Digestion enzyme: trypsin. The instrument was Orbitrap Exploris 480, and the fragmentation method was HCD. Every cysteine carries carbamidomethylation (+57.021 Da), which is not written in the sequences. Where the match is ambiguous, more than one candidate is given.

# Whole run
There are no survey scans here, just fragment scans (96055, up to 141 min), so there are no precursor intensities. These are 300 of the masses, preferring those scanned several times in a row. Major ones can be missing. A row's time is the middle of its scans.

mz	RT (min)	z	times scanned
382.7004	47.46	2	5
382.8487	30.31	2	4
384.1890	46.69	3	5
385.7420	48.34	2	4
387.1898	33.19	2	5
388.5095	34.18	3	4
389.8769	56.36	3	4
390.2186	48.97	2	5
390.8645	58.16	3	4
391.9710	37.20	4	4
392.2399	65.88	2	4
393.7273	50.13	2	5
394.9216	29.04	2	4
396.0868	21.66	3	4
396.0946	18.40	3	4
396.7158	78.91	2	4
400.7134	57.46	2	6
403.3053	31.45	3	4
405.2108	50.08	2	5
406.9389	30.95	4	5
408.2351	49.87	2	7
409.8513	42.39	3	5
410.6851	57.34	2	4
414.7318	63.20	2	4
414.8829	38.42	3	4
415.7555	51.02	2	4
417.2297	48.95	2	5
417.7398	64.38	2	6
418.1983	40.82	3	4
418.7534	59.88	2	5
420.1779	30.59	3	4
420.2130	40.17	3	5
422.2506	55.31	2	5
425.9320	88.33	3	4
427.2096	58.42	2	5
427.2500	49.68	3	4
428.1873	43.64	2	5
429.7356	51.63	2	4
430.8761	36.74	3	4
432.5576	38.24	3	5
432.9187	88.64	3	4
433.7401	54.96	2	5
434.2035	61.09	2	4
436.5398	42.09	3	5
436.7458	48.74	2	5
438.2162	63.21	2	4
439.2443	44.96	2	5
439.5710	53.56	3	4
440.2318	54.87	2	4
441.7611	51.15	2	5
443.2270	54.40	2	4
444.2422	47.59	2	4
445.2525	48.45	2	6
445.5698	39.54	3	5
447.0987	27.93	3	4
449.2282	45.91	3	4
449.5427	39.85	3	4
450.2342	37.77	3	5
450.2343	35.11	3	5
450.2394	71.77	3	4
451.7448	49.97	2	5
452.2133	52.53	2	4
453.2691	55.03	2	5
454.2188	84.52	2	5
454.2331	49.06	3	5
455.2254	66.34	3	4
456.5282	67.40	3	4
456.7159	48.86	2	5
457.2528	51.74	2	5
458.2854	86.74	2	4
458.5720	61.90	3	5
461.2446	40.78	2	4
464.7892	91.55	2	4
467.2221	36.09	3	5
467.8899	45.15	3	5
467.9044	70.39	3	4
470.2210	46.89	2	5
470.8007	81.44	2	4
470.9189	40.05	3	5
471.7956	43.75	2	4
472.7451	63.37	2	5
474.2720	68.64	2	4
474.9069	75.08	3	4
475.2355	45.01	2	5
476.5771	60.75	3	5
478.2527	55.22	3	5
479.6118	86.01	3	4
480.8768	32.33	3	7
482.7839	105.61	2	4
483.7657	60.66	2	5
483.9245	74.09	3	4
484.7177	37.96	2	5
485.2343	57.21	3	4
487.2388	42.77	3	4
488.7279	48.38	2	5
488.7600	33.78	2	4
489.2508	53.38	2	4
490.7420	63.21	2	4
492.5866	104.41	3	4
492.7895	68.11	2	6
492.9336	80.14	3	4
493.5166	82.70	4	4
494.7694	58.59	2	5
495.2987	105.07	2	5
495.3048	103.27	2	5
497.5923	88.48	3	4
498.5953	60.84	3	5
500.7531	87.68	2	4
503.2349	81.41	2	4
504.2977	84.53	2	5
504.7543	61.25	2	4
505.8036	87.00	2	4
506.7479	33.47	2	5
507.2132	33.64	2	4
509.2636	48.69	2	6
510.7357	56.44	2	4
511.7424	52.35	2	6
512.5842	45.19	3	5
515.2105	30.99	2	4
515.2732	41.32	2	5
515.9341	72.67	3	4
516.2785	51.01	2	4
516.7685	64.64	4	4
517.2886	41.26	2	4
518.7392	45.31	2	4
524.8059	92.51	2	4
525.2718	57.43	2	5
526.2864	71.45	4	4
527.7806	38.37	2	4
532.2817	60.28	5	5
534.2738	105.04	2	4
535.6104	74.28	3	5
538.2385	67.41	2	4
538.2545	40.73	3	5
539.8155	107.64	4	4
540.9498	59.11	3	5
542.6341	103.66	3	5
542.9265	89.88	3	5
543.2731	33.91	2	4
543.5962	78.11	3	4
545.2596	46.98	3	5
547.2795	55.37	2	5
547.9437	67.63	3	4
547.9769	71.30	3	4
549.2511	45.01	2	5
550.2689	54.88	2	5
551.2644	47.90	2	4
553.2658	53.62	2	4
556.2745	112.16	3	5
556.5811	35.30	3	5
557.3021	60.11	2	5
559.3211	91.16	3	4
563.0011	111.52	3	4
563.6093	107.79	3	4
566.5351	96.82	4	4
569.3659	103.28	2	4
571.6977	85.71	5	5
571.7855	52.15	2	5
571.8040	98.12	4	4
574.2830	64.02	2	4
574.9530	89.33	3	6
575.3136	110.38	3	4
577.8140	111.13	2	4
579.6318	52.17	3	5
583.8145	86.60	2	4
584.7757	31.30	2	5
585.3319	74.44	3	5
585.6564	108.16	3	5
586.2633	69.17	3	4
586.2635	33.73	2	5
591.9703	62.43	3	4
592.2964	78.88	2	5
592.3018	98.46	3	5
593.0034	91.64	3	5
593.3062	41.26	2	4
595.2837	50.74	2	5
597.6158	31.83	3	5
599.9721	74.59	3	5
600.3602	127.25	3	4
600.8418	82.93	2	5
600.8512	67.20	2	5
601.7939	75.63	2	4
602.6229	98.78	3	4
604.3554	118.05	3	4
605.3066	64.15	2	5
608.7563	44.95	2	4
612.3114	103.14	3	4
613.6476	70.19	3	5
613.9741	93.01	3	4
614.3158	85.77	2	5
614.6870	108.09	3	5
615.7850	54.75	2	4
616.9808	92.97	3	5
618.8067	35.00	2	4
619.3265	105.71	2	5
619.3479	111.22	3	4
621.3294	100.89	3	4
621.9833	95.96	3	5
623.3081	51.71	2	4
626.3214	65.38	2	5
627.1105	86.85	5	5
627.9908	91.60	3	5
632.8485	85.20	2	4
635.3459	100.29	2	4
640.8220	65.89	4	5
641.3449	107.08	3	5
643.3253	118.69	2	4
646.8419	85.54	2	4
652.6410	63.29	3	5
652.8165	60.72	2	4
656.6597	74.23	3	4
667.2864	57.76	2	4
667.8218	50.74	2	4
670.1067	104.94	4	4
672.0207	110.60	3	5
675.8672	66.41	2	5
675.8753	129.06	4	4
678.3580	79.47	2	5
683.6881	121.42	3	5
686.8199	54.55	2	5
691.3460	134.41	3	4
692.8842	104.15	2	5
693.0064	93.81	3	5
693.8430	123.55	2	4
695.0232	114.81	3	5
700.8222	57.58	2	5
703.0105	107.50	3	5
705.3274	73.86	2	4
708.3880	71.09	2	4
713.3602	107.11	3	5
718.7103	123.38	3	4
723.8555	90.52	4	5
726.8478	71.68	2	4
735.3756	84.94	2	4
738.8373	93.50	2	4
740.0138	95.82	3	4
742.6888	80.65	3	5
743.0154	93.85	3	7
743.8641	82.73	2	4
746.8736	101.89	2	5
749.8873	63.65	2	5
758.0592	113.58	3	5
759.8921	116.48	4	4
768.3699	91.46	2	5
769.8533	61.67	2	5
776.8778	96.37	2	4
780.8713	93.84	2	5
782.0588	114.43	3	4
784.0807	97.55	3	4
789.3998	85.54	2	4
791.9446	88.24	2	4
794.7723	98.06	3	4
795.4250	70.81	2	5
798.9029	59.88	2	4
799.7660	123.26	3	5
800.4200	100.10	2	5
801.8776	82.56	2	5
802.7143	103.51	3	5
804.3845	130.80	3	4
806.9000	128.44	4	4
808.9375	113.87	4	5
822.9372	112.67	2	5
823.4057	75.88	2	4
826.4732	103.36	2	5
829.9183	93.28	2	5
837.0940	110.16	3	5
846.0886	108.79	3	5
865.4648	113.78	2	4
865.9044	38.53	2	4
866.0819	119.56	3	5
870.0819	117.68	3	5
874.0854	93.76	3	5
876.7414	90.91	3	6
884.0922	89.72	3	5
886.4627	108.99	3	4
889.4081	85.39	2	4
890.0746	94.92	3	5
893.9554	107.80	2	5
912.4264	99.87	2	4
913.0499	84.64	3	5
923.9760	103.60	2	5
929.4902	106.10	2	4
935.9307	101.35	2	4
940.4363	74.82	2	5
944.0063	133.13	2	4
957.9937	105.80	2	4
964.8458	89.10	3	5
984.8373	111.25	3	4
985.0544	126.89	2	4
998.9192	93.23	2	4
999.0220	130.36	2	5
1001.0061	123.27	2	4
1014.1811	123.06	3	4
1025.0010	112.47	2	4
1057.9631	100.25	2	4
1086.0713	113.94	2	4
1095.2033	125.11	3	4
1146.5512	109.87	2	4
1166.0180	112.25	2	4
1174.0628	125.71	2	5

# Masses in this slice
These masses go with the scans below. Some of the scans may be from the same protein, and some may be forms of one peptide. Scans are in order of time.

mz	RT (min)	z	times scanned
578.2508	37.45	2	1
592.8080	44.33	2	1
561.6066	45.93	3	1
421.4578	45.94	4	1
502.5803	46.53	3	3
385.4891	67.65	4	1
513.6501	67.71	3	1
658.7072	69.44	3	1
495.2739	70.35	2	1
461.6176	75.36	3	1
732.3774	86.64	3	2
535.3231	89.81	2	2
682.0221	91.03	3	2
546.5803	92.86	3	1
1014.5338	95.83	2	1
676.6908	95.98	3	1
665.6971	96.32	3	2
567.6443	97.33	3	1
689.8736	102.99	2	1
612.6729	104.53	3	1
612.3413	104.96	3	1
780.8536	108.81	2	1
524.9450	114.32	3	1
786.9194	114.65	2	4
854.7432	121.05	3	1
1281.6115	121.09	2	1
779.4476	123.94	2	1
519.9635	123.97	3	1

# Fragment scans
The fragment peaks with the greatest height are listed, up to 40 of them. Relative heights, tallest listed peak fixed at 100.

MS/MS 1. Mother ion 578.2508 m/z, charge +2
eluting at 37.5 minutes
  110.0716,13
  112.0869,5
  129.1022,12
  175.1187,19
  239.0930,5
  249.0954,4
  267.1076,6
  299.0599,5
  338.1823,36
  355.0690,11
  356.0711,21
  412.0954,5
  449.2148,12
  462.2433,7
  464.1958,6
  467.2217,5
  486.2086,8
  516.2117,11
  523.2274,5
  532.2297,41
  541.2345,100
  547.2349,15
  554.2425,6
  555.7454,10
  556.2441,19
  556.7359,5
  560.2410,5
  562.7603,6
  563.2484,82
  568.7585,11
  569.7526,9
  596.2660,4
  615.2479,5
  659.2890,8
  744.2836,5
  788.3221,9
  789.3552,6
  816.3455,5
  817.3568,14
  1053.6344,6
Possible sequences: unidentified

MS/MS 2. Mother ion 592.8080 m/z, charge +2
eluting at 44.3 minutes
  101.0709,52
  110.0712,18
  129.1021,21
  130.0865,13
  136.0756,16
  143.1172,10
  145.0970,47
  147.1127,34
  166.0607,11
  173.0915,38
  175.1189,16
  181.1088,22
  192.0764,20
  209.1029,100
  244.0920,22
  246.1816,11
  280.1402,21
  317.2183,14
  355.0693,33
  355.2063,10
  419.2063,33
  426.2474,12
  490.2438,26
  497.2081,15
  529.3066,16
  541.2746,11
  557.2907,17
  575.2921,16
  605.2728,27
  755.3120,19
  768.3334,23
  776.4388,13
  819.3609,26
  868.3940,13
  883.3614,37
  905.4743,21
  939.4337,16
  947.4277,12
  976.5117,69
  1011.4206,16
Possible sequences:
  AHAESMGAIAVK (99%)
What each peak is: y1 at 147.11, y2 at 246.18, y3 at 317.22, y8 at 776.44, y9 at 905.47, y10 at 976.51, y11 2+ at 557.29, b2 at 209.10, b3 at 280.14, b8 at 755.31, b9 at 868.39, b10 at 939.43, y1-H2O at 129.10, y1-NH3 at 130.09, a2 at 181.11, Imm-H at 110.07
Apparently also in the isolation window: TAQDYDAPM[Oxidation]R, 2+, precursor 592.26. Ions: b2 at 173.09, y1 at 175.12, y3 at 419.21, y4 at 490.24, y5 at 605.27, y6 at 768.33, y7 at 883.36, y8 at 1011.42

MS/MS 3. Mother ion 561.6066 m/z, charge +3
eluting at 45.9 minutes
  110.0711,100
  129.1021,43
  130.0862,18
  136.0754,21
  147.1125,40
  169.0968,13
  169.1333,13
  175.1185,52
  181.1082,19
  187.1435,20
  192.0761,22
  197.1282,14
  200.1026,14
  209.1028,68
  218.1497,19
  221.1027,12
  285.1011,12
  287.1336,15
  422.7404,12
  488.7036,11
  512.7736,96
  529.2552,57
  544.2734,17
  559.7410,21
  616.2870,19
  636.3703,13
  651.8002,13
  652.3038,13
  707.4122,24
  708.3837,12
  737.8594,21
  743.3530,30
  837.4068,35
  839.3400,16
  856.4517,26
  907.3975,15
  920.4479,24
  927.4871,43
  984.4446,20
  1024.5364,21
Possible sequences:
  AHNEQGMAHAAIAYAK (99%)
What each peak is: y1 at 147.11, y2 at 218.15, y6 at 636.37, y7 at 707.41, y8 2+ at 422.74, y14 2+ at 737.86, b2 at 209.10, b8 at 839.34, b9 2+ at 488.70, b11 2+ at 559.74, b12 2+ at 616.29, b13 2+ at 651.80, y1-H2O at 129.10, y1-NH3 at 130.09, a2 at 181.11, Imm-H at 110.07, Imm-Y at 136.08, b13 2+ isotope at 652.30

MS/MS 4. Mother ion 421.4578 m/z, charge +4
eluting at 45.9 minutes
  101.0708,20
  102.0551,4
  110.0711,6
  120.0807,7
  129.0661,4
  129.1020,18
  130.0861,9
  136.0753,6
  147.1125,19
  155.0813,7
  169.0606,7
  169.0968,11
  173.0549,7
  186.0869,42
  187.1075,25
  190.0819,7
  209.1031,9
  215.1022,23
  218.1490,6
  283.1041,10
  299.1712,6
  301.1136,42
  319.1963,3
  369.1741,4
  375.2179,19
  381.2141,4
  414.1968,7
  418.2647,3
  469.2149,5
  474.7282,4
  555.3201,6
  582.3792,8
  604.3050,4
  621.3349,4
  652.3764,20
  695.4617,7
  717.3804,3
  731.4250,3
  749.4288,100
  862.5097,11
The same neutral mass as scan 3, in a different charge state and at about the same time. The peaks in common include that scan's b2, y1 and y2.
Possible sequences:
  AHNEQGMAHAAIAYAK (90%)
What each peak is: y1 at 147.11, y2 at 218.15, y3 at 381.21, b2 at 209.10, y1-H2O at 129.10, y1-NH3 at 130.09, Imm-Q at 101.07, Imm-E at 102.06, Imm-H at 110.07, Imm-Y at 136.08
Apparently also in the isolation window: VDGQLPPHVTAK, 3+, precursor 421.23. Ions: b2 at 215.10, y3 at 319.20, y4 at 418.26, y6 at 652.38, y7 at 749.43, y8 at 862.51

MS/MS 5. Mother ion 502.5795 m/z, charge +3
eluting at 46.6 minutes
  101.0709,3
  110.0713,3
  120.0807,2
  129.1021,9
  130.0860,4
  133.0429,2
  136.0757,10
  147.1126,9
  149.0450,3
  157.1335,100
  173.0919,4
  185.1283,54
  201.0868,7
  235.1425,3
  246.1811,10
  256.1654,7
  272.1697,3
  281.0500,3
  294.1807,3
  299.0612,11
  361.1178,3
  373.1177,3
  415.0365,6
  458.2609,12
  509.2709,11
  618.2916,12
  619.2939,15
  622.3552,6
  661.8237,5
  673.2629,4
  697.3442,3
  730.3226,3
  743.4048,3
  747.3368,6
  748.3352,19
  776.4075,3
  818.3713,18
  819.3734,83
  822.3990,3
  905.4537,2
Possible sequences: unknown
Part of the spectrum fits: ALAECPDVK, 2+, precursor 501.75. Ions: y1 at 147.11, b2 at 185.13, y2 at 246.18, b3 at 256.17, y4 at 458.26, y5 at 618.29, y6 at 747.34, y7 at 818.37

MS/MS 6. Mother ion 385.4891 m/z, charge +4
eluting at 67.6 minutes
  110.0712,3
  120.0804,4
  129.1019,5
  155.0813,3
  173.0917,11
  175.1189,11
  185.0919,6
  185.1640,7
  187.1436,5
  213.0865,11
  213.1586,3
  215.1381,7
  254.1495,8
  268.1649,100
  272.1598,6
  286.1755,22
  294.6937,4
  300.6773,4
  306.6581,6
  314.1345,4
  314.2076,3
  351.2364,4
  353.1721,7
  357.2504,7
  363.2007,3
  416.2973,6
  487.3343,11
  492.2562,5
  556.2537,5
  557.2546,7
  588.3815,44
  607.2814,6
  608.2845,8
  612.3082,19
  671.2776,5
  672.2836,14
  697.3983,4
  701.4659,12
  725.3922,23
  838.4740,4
Possible sequences:
  ITRPEQIITALKR (99%)
What each peak is: y1 at 175.12, y3 at 416.30, y4 at 487.33, y5 at 588.38, y5 2+ at 294.69, y6 at 701.47, y6 2+ at 351.24, b2 at 215.14, b6 at 725.39, b6 2+ at 363.20, b7 at 838.47, a2 at 187.14, a6 at 697.40, int. ITA-H2O at 268.16, int. ITA at 286.18

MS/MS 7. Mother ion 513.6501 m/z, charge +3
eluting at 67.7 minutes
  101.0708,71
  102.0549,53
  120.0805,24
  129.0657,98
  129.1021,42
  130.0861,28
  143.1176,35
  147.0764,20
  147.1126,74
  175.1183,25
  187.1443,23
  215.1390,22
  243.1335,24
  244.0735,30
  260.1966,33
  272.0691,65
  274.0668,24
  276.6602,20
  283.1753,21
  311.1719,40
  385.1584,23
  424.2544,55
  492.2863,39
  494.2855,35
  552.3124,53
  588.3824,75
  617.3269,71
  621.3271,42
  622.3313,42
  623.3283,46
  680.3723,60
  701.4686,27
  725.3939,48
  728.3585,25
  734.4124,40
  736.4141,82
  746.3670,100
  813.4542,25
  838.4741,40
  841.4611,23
The same neutral mass as scan 6, at another charge and at about the same time. Recurring here: scan 6's b2, b6, b7, y1, y5 and y6.
Possible sequences:
  ITRPEQIITALKR (90%)
What each peak is: y1 at 175.12, y5 at 588.38, y6 at 701.47, b2 at 215.14, b6 at 725.39, b7 at 838.47, a2 at 187.14, Imm-Q at 101.07, Imm-E at 102.05

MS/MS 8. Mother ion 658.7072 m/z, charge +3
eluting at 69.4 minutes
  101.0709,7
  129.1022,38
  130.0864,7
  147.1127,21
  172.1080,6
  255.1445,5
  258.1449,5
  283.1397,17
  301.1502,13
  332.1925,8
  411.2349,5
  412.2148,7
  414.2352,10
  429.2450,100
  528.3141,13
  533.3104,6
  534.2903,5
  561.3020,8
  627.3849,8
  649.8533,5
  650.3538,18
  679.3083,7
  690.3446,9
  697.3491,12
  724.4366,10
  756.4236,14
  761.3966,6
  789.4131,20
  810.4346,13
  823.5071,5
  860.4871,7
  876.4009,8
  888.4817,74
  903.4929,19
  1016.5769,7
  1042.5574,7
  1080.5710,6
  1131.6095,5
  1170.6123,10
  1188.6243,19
Possible sequences:
  ASQKPVIVAGGGVLYSQATK (90%)
What each peak is: y1 at 147.11, y5 at 534.29, y6 at 697.35, y7 at 810.43, y11 at 1080.57, b7 at 724.44, b8 at 823.51, b12 2+ at 533.31, y1-H2O at 129.10, y1-NH3 at 130.09, y4-H2O at 429.25, Imm-Q at 101.07
Apparently also in the isolation window: KGDLFEVVPGQK, 2+, precursor 658.86. Ions: b3 at 301.15, y3 at 332.19, b4 at 414.24, y5 at 528.31, b5 at 561.30, y6 at 627.38, b6 at 690.34, y7 at 756.42, b7 at 789.41, b8 at 888.48, y8 at 903.49, y9 at 1016.58, b10 at 1042.56, y10 at 1131.61, b11 at 1170.61, y11 at 1188.62

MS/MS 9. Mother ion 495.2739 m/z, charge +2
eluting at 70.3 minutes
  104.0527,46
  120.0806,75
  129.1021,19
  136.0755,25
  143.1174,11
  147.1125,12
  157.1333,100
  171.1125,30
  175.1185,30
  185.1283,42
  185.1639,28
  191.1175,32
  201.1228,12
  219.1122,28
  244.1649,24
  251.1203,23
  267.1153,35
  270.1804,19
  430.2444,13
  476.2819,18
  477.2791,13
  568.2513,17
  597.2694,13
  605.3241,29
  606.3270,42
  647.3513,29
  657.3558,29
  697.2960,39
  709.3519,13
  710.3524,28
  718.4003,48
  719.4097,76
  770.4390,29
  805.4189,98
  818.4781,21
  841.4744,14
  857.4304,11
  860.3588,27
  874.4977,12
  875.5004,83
Possible sequences:
  ALSAGLSGWK (99%)
What each peak is: y1 at 147.11, y6 at 647.35, y8 at 805.42, b2 at 185.13, b8 at 657.36, y1-H2O at 129.10, a2 at 157.13, a3 at 244.16

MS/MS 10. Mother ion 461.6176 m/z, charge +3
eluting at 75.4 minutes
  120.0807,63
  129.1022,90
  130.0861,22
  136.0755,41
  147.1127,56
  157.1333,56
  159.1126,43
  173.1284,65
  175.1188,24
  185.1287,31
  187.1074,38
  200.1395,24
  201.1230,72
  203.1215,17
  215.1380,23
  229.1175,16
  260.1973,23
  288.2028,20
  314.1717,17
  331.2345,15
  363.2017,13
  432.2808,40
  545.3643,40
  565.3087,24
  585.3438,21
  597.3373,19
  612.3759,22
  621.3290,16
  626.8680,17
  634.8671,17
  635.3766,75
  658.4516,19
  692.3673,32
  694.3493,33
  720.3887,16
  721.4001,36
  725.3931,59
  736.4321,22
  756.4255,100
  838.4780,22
Relative to scan 6, the neutral mass is about 156.10 Da lighter. Shared peaks include that scan's b2, b6, b6 2+ and b7. Shifted by that mass: scan 6's y3 to 260.20 (y2 here), y4 to 331.23 (y3 here), y5 to 432.28 (y4 here), y6 to 545.36 (y5 here).
Possible sequences:
  ITRPEQIITALK (99%)
What each peak is: y1 at 147.11, y2 at 260.20, y3 at 331.23, y4 at 432.28, y5 at 545.36, y6 at 658.45, y11 2+ at 635.38, b2 at 215.14, b5 at 597.34, b6 at 725.39, b6 2+ at 363.20, b7 at 838.48, y1-H2O at 129.10, y1-NH3 at 130.09, y11-NH3 2+ at 626.87

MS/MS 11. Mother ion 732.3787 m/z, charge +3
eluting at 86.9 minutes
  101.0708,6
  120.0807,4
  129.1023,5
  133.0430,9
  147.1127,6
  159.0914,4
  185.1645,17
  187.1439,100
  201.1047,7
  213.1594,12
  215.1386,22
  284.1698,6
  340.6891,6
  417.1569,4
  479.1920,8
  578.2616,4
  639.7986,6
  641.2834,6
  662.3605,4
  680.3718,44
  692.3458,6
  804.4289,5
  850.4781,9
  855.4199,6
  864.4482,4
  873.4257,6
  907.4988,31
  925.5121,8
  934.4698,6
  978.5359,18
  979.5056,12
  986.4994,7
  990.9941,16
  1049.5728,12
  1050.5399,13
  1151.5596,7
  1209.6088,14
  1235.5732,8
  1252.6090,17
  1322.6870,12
Possible sequences:
  TIGGENTTVLCAAGGLPGELHK (45%)
  TLGGENTTVLCAAGGLPGELHK (45%)
What each peak is for the leading candidate: y1 at 147.11, y2 at 284.17, y6 at 680.37, y6 2+ at 340.69, y8 at 850.48, y9 at 907.50, y10 at 978.54, y11 at 1049.57, y12 at 1209.61, y13 at 1322.69, y20 2+ at 990.99, b2 at 215.14, b9 at 873.43, y1-H2O at 129.10, y6-H2O at 662.36, b9-H2O at 855.42, a2 at 187.14, int. VL-CO at 185.16, int. VL at 213.16, Imm-C(cam) at 133.04

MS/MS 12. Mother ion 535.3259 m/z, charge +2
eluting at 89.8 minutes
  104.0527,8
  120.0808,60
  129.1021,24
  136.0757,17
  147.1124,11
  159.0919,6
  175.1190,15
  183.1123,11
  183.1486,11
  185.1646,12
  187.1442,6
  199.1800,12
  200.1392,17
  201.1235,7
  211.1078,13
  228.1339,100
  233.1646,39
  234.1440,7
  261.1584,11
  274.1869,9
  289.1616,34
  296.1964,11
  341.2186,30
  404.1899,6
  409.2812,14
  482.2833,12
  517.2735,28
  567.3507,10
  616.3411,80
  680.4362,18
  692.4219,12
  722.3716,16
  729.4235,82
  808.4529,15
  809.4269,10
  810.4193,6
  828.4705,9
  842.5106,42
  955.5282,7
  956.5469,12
Possible sequences:
  LNIIVLDNR (90%)
What each peak is: y1 at 175.12, y2 at 289.16, y3 at 404.19, y4 at 517.27, y5 at 616.34, y6 at 729.42, y7 at 842.51, y8 at 956.55, b2 at 228.13, b3 at 341.22, b2-NH3 at 211.11, a2 at 200.14

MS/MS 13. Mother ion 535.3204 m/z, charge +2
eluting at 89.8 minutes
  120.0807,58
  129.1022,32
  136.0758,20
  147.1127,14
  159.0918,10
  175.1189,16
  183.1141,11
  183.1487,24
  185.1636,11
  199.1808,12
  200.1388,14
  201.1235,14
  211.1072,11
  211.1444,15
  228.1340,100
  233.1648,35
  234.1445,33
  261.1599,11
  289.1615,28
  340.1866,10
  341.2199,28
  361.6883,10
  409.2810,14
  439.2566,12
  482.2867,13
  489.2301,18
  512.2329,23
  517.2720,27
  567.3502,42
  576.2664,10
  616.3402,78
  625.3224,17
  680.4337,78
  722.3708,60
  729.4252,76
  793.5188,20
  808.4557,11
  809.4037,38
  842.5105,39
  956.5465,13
Same precursor as scan 12 and at about the same time. The peaks in common include that scan's b3, y1, y2, y4, y5, y6, y7 and y8.
Possible sequences:
  LNIIVLDNR (99%)
What each peak is: y1 at 175.12, y2 at 289.16, y4 at 517.27, y5 at 616.34, y6 at 729.43, y7 at 842.51, y8 at 956.55, b2 at 228.13, b3 at 341.22, b2-NH3 at 211.11, a2 at 200.14
Apparently also in the isolation window: KPLEVIISPLYDSK, 3+, precursor 534.64. Ions: y1 at 147.11, y2 at 234.14, y4 at 512.23, b5 at 567.35, y5 at 625.32, b6 at 680.43, y6 at 722.37, b7 at 793.52, y7 at 809.40

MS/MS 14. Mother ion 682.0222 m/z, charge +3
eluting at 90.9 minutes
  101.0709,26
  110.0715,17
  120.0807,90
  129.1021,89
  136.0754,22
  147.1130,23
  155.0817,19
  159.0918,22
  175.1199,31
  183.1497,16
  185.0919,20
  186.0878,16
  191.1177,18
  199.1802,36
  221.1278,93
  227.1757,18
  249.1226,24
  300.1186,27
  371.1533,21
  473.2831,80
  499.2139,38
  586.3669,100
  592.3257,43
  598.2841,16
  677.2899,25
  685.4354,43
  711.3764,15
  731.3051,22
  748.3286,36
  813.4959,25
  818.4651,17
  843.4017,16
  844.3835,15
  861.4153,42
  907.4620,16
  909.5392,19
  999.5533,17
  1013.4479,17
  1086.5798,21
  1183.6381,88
Possible sequences:
  AM[Oxidation]ATTNAALPSDAQVIGAVAR (99%)
What each peak is: y1 at 175.12, y5 at 473.28, y6 at 586.37, y7 at 685.44, y8 at 813.50, y10 at 999.55, y11 at 1086.58, y12 at 1183.64, y12 2+ at 592.33, b7 at 677.29, b8 at 748.33, b9 at 861.42, b2-CH4SO at 155.08, b8-NH3 at 731.31, b9-H2O at 843.40, b9-NH3 at 844.38, int. PS at 185.09, int. NA at 186.09, int. PSD at 300.12, int. PSDA at 371.15, int. PSDAQ at 499.21, int. PSDAQV at 598.28, Imm-Q at 101.07

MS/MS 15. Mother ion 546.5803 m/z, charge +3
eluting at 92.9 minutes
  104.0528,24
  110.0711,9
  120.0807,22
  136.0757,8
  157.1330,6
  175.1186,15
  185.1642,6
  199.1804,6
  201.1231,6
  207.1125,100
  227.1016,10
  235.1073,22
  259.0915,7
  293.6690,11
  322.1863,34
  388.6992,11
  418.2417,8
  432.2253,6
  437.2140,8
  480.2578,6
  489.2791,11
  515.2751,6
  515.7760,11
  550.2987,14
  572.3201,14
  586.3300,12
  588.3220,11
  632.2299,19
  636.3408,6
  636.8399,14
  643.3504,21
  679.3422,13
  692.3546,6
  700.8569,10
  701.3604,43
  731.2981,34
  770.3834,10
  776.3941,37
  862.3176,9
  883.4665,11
Possible sequences:
  DSYHEVMPEIDFR (99%)
What each peak is: y1 at 175.12, y2 at 322.19, y3 at 437.21, y4 at 550.30, y5 at 679.34, y6 at 776.39, y6 2+ at 388.70, b5 at 632.23, b6 at 731.30, Imm-M at 104.05, Imm-H at 110.07, Imm-F at 120.08, Imm-Y at 136.08
Apparently also in the isolation window: VSADHFLLLGPAGSVR, 3+, precursor 546.97. Ions: y4 at 418.24, y5 at 489.28, y6 at 586.33, y7 at 643.35, b7 at 770.38, b8 at 883.47

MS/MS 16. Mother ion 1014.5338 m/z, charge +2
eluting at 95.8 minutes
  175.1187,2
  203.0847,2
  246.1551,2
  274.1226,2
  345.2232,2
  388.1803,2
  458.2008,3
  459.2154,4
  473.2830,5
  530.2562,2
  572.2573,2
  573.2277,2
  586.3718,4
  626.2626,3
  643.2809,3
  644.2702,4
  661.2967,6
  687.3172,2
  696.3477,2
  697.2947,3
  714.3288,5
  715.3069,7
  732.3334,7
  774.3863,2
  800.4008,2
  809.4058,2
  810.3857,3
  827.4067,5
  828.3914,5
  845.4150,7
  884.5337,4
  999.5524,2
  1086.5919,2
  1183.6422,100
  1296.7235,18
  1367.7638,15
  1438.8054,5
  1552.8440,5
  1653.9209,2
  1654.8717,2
Relative to scan 14, this peptide measures about 15.99 Da lighter. The peaks in common include scan 14's y1, y5, y6, y10, y11 and y12. Moved by the same mass: that scan's b7 to 661.30, b8 to 732.33, b9 to 845.42.
Possible sequences:
  AMATTNAALPSDAQVIGAVAR (99%)
What each peak is: y1 at 175.12, y2 at 246.16, y3 at 345.22, y5 at 473.28, y6 at 586.37, y9 at 884.53, y10 at 999.55, y11 at 1086.59, y12 at 1183.64, y13 at 1296.72, y14 at 1367.76, y15 at 1438.81, y16 at 1552.84, b2 at 203.08, b3 at 274.12, b7 at 661.30, b8 at 732.33, b9 at 845.42, b5-H2O at 458.20, b6-H2O at 572.26, b6-NH3 at 573.23, b7-H2O at 643.28, b7-NH3 at 644.27, b8-H2O at 714.33, b8-NH3 at 715.31, b9-H2O at 827.41, b9-NH3 at 828.39, int. ATTN at 388.18

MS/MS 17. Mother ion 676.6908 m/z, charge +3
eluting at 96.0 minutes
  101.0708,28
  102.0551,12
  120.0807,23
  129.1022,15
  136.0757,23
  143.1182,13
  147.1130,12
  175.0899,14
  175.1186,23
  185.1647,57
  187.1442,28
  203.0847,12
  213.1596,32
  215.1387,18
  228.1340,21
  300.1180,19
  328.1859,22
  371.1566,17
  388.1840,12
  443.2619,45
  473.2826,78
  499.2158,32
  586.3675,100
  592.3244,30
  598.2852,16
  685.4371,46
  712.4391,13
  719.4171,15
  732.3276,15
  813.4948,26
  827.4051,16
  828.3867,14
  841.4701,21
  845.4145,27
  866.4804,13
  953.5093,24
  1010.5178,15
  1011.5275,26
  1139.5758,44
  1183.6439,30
Same neutral mass as scan 16, in a different charge state and at about the same time. The peaks in common include scan 16's b2, b8, b9, y1, y5, y6 and y12.
Possible sequences:
  AMATTNAALPSDAQVIGAVAR (90%)
What each peak is: y1 at 175.12, y5 at 473.28, y6 at 586.37, y7 at 685.44, y8 at 813.49, y12 at 1183.64, y12 2+ at 592.32, b2 at 203.08, b8 at 732.33, b9 at 845.41, b9-H2O at 827.41, b9-NH3 at 828.39, a2 at 175.09, int. VI-CO at 185.16, int. VI at 213.16, int. QV at 228.13, int. PSD at 300.12, int. PSDA at 371.16, int. ATTN at 388.18, int. PSDAQ at 499.22, int. PSDAQV at 598.29, Imm-Q at 101.07

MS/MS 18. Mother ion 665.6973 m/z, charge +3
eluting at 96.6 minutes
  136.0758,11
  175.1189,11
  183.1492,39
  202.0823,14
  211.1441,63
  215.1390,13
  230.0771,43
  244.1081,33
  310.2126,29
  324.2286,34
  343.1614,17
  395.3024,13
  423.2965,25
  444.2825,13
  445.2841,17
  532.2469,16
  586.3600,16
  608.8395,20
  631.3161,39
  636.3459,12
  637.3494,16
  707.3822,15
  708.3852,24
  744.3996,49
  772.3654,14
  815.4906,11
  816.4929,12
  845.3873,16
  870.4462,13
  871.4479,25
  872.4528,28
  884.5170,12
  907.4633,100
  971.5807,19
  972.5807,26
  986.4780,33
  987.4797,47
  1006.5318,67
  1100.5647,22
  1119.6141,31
Possible sequences:
  ELAAFAEAHGIPVVVSQAGK at M+1 (45%)
  something else (55%)
What each peak is: y9 at 884.52, a2 at 215.14

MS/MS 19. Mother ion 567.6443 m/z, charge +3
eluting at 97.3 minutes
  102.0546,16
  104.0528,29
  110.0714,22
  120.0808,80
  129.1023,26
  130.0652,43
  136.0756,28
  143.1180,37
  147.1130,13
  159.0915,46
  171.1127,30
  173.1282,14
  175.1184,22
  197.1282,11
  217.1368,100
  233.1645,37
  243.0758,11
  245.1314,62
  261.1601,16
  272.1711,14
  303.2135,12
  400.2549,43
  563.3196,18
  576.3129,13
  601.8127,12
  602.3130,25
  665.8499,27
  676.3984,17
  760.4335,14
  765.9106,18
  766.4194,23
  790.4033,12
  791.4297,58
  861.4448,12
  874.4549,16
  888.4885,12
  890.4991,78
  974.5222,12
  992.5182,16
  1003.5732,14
Possible sequences:
  VASIAELEQALADSRK (45%)
  VASIAELEQAIADSRK (45%)
What each peak is for the leading candidate: y1 at 147.11, y2 at 303.21, y5 at 576.31, y7 at 760.43, y8 at 888.49, y12 2+ at 665.85, y14 2+ at 765.91, b2 at 171.11, y1-H2O at 129.10, a2 at 143.12, Imm-E at 102.05, y14 2+ isotope at 766.42
Apparently also in the isolation window: MLVDLYPVGK, 2+, precursor 567.81. Ions: b2 at 245.13, y4 at 400.25, y5 at 563.32, y6 at 676.40, y7 at 791.43, y8 at 890.50

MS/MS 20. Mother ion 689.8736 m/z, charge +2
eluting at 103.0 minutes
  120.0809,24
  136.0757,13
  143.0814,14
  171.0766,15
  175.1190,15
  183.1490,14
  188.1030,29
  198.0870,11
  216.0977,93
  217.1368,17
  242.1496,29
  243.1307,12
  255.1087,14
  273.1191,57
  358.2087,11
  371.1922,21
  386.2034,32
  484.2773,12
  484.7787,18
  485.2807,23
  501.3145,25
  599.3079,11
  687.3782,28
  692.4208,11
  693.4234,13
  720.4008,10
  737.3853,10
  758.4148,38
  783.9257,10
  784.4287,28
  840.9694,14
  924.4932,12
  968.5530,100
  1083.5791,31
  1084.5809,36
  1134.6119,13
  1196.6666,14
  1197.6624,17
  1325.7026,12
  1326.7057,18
Possible sequences:
  MIGLNIAAYDAVK (45%)
  MIGINIAAYDAVK (45%)
What each peak is for the leading candidate: y7 at 737.39, y11 at 1134.61, b8 at 784.43, a2 at 217.14, Imm-Y at 136.08
Apparently also in the isolation window: NTGLIGAIELDPIAGEPTKR, 3+, precursor 689.05. Ions: y1 at 175.12, b2 at 216.10, b3 at 273.12, b4 at 386.20, y4 at 501.31, y6 at 687.38, y7 at 758.41, y9 at 968.55, y10 at 1083.58, y11 at 1196.67, y12 at 1325.70

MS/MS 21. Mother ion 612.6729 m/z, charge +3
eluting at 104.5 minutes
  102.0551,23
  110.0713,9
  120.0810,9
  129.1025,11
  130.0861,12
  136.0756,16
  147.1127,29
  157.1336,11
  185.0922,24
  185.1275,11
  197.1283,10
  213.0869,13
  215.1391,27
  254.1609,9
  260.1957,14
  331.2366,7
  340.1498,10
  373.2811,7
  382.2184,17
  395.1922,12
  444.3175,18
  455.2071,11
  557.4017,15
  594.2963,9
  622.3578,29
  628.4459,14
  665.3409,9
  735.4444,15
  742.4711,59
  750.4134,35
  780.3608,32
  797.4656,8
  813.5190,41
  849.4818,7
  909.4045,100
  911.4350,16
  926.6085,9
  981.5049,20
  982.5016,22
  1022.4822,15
Possible sequences:
  RPQPDADELANAIALIK at M+1 (99%)
What each peak is: y1 at 147.11, y2 at 260.20, y3 at 373.28, y4 at 444.32, y5 at 557.40, y6 at 628.45, y7 at 742.47, y8 at 813.52, y9 at 926.61, b2 at 254.16, b3 at 382.22, b5 at 594.30, b6 at 665.34, b7 at 780.36, b8 at 909.40, b8 2+ at 455.21, b9 at 1022.48, y1-H2O at 129.10, y1-NH3 at 130.09, int. LA-CO at 157.13, int. PD-CO at 185.09, int. LA at 185.13, int. PD at 213.09, Imm-E at 102.06

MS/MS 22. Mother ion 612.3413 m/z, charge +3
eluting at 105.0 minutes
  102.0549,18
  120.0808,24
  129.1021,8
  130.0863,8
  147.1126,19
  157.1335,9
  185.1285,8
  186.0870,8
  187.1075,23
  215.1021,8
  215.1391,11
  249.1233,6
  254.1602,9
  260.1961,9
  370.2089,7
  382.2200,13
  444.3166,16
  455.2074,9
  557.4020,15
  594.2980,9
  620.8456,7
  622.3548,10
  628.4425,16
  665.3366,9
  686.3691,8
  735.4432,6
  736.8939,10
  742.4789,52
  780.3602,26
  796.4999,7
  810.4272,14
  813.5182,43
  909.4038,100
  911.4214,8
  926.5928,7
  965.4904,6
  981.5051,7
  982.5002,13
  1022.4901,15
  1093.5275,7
Possible sequences:
  RPQPDADELANAIALIK (99%)
What each peak is: y1 at 147.11, y2 at 260.20, y4 at 444.32, y5 at 557.40, y6 at 628.44, y7 at 742.48, y8 at 813.52, y9 at 926.59, b2 at 254.16, b3 at 382.22, b5 at 594.30, b6 at 665.34, b7 at 780.36, b8 at 909.40, b8 2+ at 455.21, b9 at 1022.49, b10 at 1093.53, y1-H2O at 129.10, y1-NH3 at 130.09, y8-NH3 at 796.50, int. LA-CO at 157.13, int. LA at 185.13, int. AN at 186.09, int. LANA at 370.21, Imm-E at 102.05

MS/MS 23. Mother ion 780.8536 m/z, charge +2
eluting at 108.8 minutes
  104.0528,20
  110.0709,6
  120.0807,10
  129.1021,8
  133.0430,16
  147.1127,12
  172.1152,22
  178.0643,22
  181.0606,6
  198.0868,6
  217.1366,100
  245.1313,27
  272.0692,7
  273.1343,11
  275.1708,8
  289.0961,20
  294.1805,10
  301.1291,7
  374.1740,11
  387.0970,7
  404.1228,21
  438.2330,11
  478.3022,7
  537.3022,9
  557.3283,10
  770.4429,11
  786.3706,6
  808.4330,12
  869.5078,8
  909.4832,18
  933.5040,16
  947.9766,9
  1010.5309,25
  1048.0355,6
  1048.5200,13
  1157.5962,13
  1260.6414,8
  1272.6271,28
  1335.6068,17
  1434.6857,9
Possible sequences:
  CQDFTTGSWALFK (90%)
What each peak is: y1 at 147.11, y2 at 294.18, y4 at 478.30, y7 at 808.43, y8 at 909.48, y9 at 1010.53, y10 at 1157.60, y11 at 1272.63, b2 at 289.10, b3 at 404.12, y1-H2O at 129.10, b2-NH3 at 272.07, b3-NH3 at 387.10, a1 at 133.04, Imm-F at 120.08
Apparently also in the isolation window: NWDEFVAAAPALEK, 2+, precursor 780.89. Ions: b2 at 301.13, y5 at 557.33, y8 at 770.44, y9 at 869.51, y12 at 1260.64

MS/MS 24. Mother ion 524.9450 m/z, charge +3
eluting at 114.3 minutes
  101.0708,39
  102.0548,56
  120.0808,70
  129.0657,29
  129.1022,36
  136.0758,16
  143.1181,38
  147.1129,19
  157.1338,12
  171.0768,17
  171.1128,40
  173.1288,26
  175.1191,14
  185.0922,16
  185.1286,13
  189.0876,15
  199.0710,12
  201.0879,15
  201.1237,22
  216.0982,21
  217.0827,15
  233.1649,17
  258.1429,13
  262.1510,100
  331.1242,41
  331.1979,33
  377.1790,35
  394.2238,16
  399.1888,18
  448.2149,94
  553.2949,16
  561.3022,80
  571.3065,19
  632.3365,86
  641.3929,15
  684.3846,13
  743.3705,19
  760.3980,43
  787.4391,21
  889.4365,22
Possible sequences:
  VASIAELEQALADSR (50%)
  VASIAELEQAIADSR (50%)
What each peak is for the leading candidate: y1 at 175.12, y2 at 262.15, y3 at 377.18, y4 at 448.21, y5 at 561.30, y6 at 632.34, y7 at 760.40, y8 at 889.44, b2 at 171.11, b3 at 258.14, b6 at 571.31, b7 at 684.38, y4-NH3 2+ at 216.10, y7-NH3 at 743.37, b6-H2O at 553.29, a2 at 143.12, int. IA-CO at 157.13, int. SI-CO at 173.13, int. IA at 185.13, int. AE at 201.09, int. SI at 201.12, Imm-Q at 101.07, Imm-E at 102.05

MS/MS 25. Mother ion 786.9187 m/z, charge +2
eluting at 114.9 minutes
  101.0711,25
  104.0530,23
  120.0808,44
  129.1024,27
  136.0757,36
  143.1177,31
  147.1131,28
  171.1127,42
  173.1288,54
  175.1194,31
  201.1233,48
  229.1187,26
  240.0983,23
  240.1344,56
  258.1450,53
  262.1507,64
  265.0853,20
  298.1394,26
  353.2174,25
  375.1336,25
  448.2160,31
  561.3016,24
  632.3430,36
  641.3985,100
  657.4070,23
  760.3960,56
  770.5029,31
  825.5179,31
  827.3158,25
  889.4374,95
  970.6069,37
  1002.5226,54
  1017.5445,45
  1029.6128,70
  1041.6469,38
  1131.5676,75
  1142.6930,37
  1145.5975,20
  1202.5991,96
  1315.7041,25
Possible sequences:
  VASIAELEQALADSR (50%)
  VASIAELEQAIADSR (50%)
What each peak is for the leading candidate: y1 at 175.12, y2 at 262.15, y4 at 448.22, y5 at 561.30, y6 at 632.34, y7 at 760.40, y8 at 889.44, y9 at 1002.52, y10 at 1131.57, y11 at 1202.60, b2 at 171.11, b3 at 258.15, b3-H2O at 240.13, b4-H2O at 353.22, a2 at 143.12, int. SI-CO at 173.13, int. SI at 201.12, Imm-Q at 101.07

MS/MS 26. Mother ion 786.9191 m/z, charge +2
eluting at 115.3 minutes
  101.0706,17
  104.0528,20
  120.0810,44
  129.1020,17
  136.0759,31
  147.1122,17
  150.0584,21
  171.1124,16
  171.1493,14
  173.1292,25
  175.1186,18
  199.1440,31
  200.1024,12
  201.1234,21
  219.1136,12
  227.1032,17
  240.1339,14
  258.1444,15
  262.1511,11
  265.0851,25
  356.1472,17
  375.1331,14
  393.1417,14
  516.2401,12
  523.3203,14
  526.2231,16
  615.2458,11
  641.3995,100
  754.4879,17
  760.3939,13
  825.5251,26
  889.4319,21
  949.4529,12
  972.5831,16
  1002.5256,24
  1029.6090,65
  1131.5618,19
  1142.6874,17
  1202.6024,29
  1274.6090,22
Possible sequences:
  VASIAELEQALADSR (50%)
  VASIAELEQAIADSR (50%)
What each peak is for the leading candidate: y1 at 175.12, y2 at 262.15, y7 at 760.39, y8 at 889.43, y9 at 1002.53, y10 at 1131.56, y11 at 1202.60, b2 at 171.11, b3 at 258.14, b3-H2O at 240.13, Imm-Q at 101.07

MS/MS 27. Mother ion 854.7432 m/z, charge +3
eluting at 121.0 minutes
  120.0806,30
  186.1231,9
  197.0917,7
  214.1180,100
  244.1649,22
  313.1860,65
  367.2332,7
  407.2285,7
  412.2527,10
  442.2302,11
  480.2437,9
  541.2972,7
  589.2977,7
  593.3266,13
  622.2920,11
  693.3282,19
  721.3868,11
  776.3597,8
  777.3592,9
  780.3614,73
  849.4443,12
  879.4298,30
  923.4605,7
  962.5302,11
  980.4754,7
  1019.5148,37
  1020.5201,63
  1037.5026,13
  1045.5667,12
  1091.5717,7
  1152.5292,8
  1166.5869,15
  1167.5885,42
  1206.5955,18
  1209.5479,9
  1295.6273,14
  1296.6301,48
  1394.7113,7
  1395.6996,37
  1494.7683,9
Possible sequences:
  APDPVLQQIEDFGDGTVSANDAFR (99%)
What each peak is: y5 at 622.29, y6 at 693.33, y7 at 780.36, y8 at 879.43, y9 at 980.48, y10 at 1037.50, y11 at 1152.53, y12 at 1209.55, b5 at 480.24, b6 at 593.33, b7 at 721.39, b8 at 849.44, b9 at 962.53, b10 at 1091.57, b11 at 1206.60, Imm-F at 120.08
Apparently also in the isolation window: VNVVEFPWSELYPK, 2+, precursor 853.94. Ions: b2 at 214.12, y2 at 244.16, b3 at 313.19, y3 at 407.23, b4 at 412.25, b5 at 541.30, y8 at 1019.51, y9 at 1166.59, y10 at 1295.63

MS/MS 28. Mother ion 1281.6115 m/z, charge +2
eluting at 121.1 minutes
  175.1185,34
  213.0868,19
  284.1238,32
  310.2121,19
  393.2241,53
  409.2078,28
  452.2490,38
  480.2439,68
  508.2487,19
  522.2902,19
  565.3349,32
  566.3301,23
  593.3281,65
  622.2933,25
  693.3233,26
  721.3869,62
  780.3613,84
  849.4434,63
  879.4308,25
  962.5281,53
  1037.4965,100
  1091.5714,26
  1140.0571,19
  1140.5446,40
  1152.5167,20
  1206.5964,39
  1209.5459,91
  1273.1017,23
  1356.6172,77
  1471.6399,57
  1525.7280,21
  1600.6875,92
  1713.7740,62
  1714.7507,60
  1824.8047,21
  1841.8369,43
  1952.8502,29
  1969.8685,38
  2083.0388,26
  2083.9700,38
Same neutral mass as scan 27, at another charge and at about the same time. Recurring here: scan 27's b11, y5, y6, y7, y8, y10, y11 and y12.
Possible sequences:
  APDPVLQQIEDFGDGTVSANDAFR (99%)
What each peak is: y1 at 175.12, y3 at 393.22, y4 at 508.25, y5 at 622.29, y6 at 693.32, y7 at 780.36, y8 at 879.43, y10 at 1037.50, y11 at 1152.52, y12 at 1209.55, y13 at 1356.62, y14 at 1471.64, y15 at 1600.69, y16 at 1713.77, y17 at 1841.84, y18 at 1969.87, y21 2+ at 1140.06, b3 at 284.12, b5 at 480.24, b6 at 593.33, b7 at 721.39, b8 at 849.44, b9 at 962.53, b10 at 1091.57, b11 at 1206.60, y17-NH3 at 1824.80, y18-NH3 at 1952.85, a5 at 452.25, a6 at 565.33, prec-NH3 2+ at 1273.10, int. PD at 213.09, int. PVL at 310.21, int. PDPV at 409.21, int. PDPVL at 522.29, int. PVLQQ at 566.33

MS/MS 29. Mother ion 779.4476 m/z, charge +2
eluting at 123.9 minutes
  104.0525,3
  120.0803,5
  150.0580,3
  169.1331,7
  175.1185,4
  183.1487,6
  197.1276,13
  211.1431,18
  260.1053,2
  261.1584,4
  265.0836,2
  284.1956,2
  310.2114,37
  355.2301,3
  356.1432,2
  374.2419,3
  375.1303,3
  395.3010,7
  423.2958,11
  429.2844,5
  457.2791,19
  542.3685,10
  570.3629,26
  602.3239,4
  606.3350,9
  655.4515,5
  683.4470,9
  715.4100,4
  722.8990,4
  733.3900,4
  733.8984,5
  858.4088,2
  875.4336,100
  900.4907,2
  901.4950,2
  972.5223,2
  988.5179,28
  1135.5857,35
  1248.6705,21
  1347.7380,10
Possible sequences:
  IPVLFLPGDVFANR (98%)
What each peak is: y1 at 175.12, y5 at 606.34, y8 at 875.43, y9 at 988.52, y10 at 1135.59, y11 at 1248.67, y12 at 1347.74, y13 2+ at 722.90, b2 at 211.14, b3 at 310.21, b4 at 423.30, b5 at 570.36, b6 at 683.45, y8-NH3 at 858.41, a2 at 183.15, a4 at 395.30, a5 at 542.37, a6 at 655.45, int. PV-CO at 169.13, int. PV at 197.13, int. LF at 261.16, int. LFL at 374.24, int. PVLF at 457.28, Imm-F at 120.08
Apparently also in the isolation window: VALAVLSTLPPGELANAIALQDR, 3+, precursor 778.11. Ions: b3 at 284.20, b4 at 355.23, y5 at 602.32, y6 at 715.41, y8 at 900.49

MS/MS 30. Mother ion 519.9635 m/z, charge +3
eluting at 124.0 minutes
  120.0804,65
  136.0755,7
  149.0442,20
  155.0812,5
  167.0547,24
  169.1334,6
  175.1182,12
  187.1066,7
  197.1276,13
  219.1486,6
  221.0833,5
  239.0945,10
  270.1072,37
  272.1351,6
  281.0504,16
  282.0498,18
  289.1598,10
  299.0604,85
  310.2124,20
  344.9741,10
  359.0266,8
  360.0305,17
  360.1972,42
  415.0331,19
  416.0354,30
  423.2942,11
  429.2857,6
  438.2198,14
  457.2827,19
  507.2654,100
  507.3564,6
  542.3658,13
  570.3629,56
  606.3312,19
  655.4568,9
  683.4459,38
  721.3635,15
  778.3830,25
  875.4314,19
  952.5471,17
The same neutral mass as scan 29, in a different charge state and at about the same time. Recurring here: that scan's b3, b4, b5, b6, y1, y5 and y8.
Possible sequences:
  IPVLFLPGDVFANR (98%)
What each peak is: y1 at 175.12, y2 at 289.16, y3 at 360.20, y4 at 507.27, y5 at 606.33, y6 at 721.36, y7 at 778.38, y8 at 875.43, y8 2+ at 438.22, b3 at 310.21, b4 at 423.29, b5 at 570.36, b6 at 683.45, b9 at 952.55, y2-NH3 at 272.14, a5 at 542.37, int. PG at 155.08, int. PV-CO at 169.13, int. PV at 197.13, int. PGD at 270.11, Imm-F at 120.08

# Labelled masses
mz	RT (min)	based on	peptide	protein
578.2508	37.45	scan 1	unknown	-
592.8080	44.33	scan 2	AHAESMGAIAVK	iolD
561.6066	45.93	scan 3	AHNEQGMAHAAIAYAK	iolD
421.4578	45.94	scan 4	AHNEQGMAHAAIAYAK	iolD
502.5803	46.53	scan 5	unknown	-
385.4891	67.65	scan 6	ITRPEQIITALKR	iolD
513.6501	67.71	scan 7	ITRPEQIITALKR	iolD
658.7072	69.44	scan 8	ASQKPVIVAGGGVLYSQATK	iolD
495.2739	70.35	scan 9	ALSAGLSGWK	iolD
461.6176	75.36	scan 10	ITRPEQIITALK	iolD
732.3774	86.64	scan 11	TIGGENTTVLCAAGGLPGELHK (I or L uncertain)	iolD
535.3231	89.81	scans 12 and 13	LNIIVLDNR	iolD
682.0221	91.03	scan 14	AM[Oxidation]ATTNAALPSDAQVIGAVAR	iolD
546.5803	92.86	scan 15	DSYHEVMPEIDFR	iolD
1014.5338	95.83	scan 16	AMATTNAALPSDAQVIGAVAR	iolD
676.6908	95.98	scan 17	AMATTNAALPSDAQVIGAVAR	iolD
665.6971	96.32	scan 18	ELAAFAEAHGIPVVVSQAGK at M+1 (only a guess)	iolD, if the peptide is right
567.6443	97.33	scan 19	VASIAELEQALADSRK (I or L uncertain)	iolD
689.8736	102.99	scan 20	MIGLNIAAYDAVK (I or L uncertain)	iolD
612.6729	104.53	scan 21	RPQPDADELANAIALIK at M+1	iolD
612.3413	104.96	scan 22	RPQPDADELANAIALIK	iolD
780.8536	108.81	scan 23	CQDFTTGSWALFK	iolD
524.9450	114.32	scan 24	VASIAELEQALADSR (I or L uncertain)	iolD
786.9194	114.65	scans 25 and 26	VASIAELEQALADSR (I or L uncertain)	iolD
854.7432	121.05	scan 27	APDPVLQQIEDFGDGTVSANDAFR	iolD
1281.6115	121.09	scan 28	APDPVLQQIEDFGDGTVSANDAFR	iolD
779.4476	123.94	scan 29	IPVLFLPGDVFANR	iolD
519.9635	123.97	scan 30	IPVLFLPGDVFANR	iolD

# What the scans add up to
- Scans 2, 3, 4, 6, 7, 8, 9, 10, 11, 12, 13, 14, 15, 16, 17, 19, 20, 21, 22, 23, 24, 25, 26, 27, 28, 29 and 30: 17 peptides of THcHDO hydrolase (iolD, Q1MJ71, Rhizobium johnstonii). These scans cover residues 73-88, 121-158, 167-179, 222-258, 317-329, 335-347, 363-372, 395-437, 501-509 and 532-572 of its 626 residues. Scan 18 may belong here too.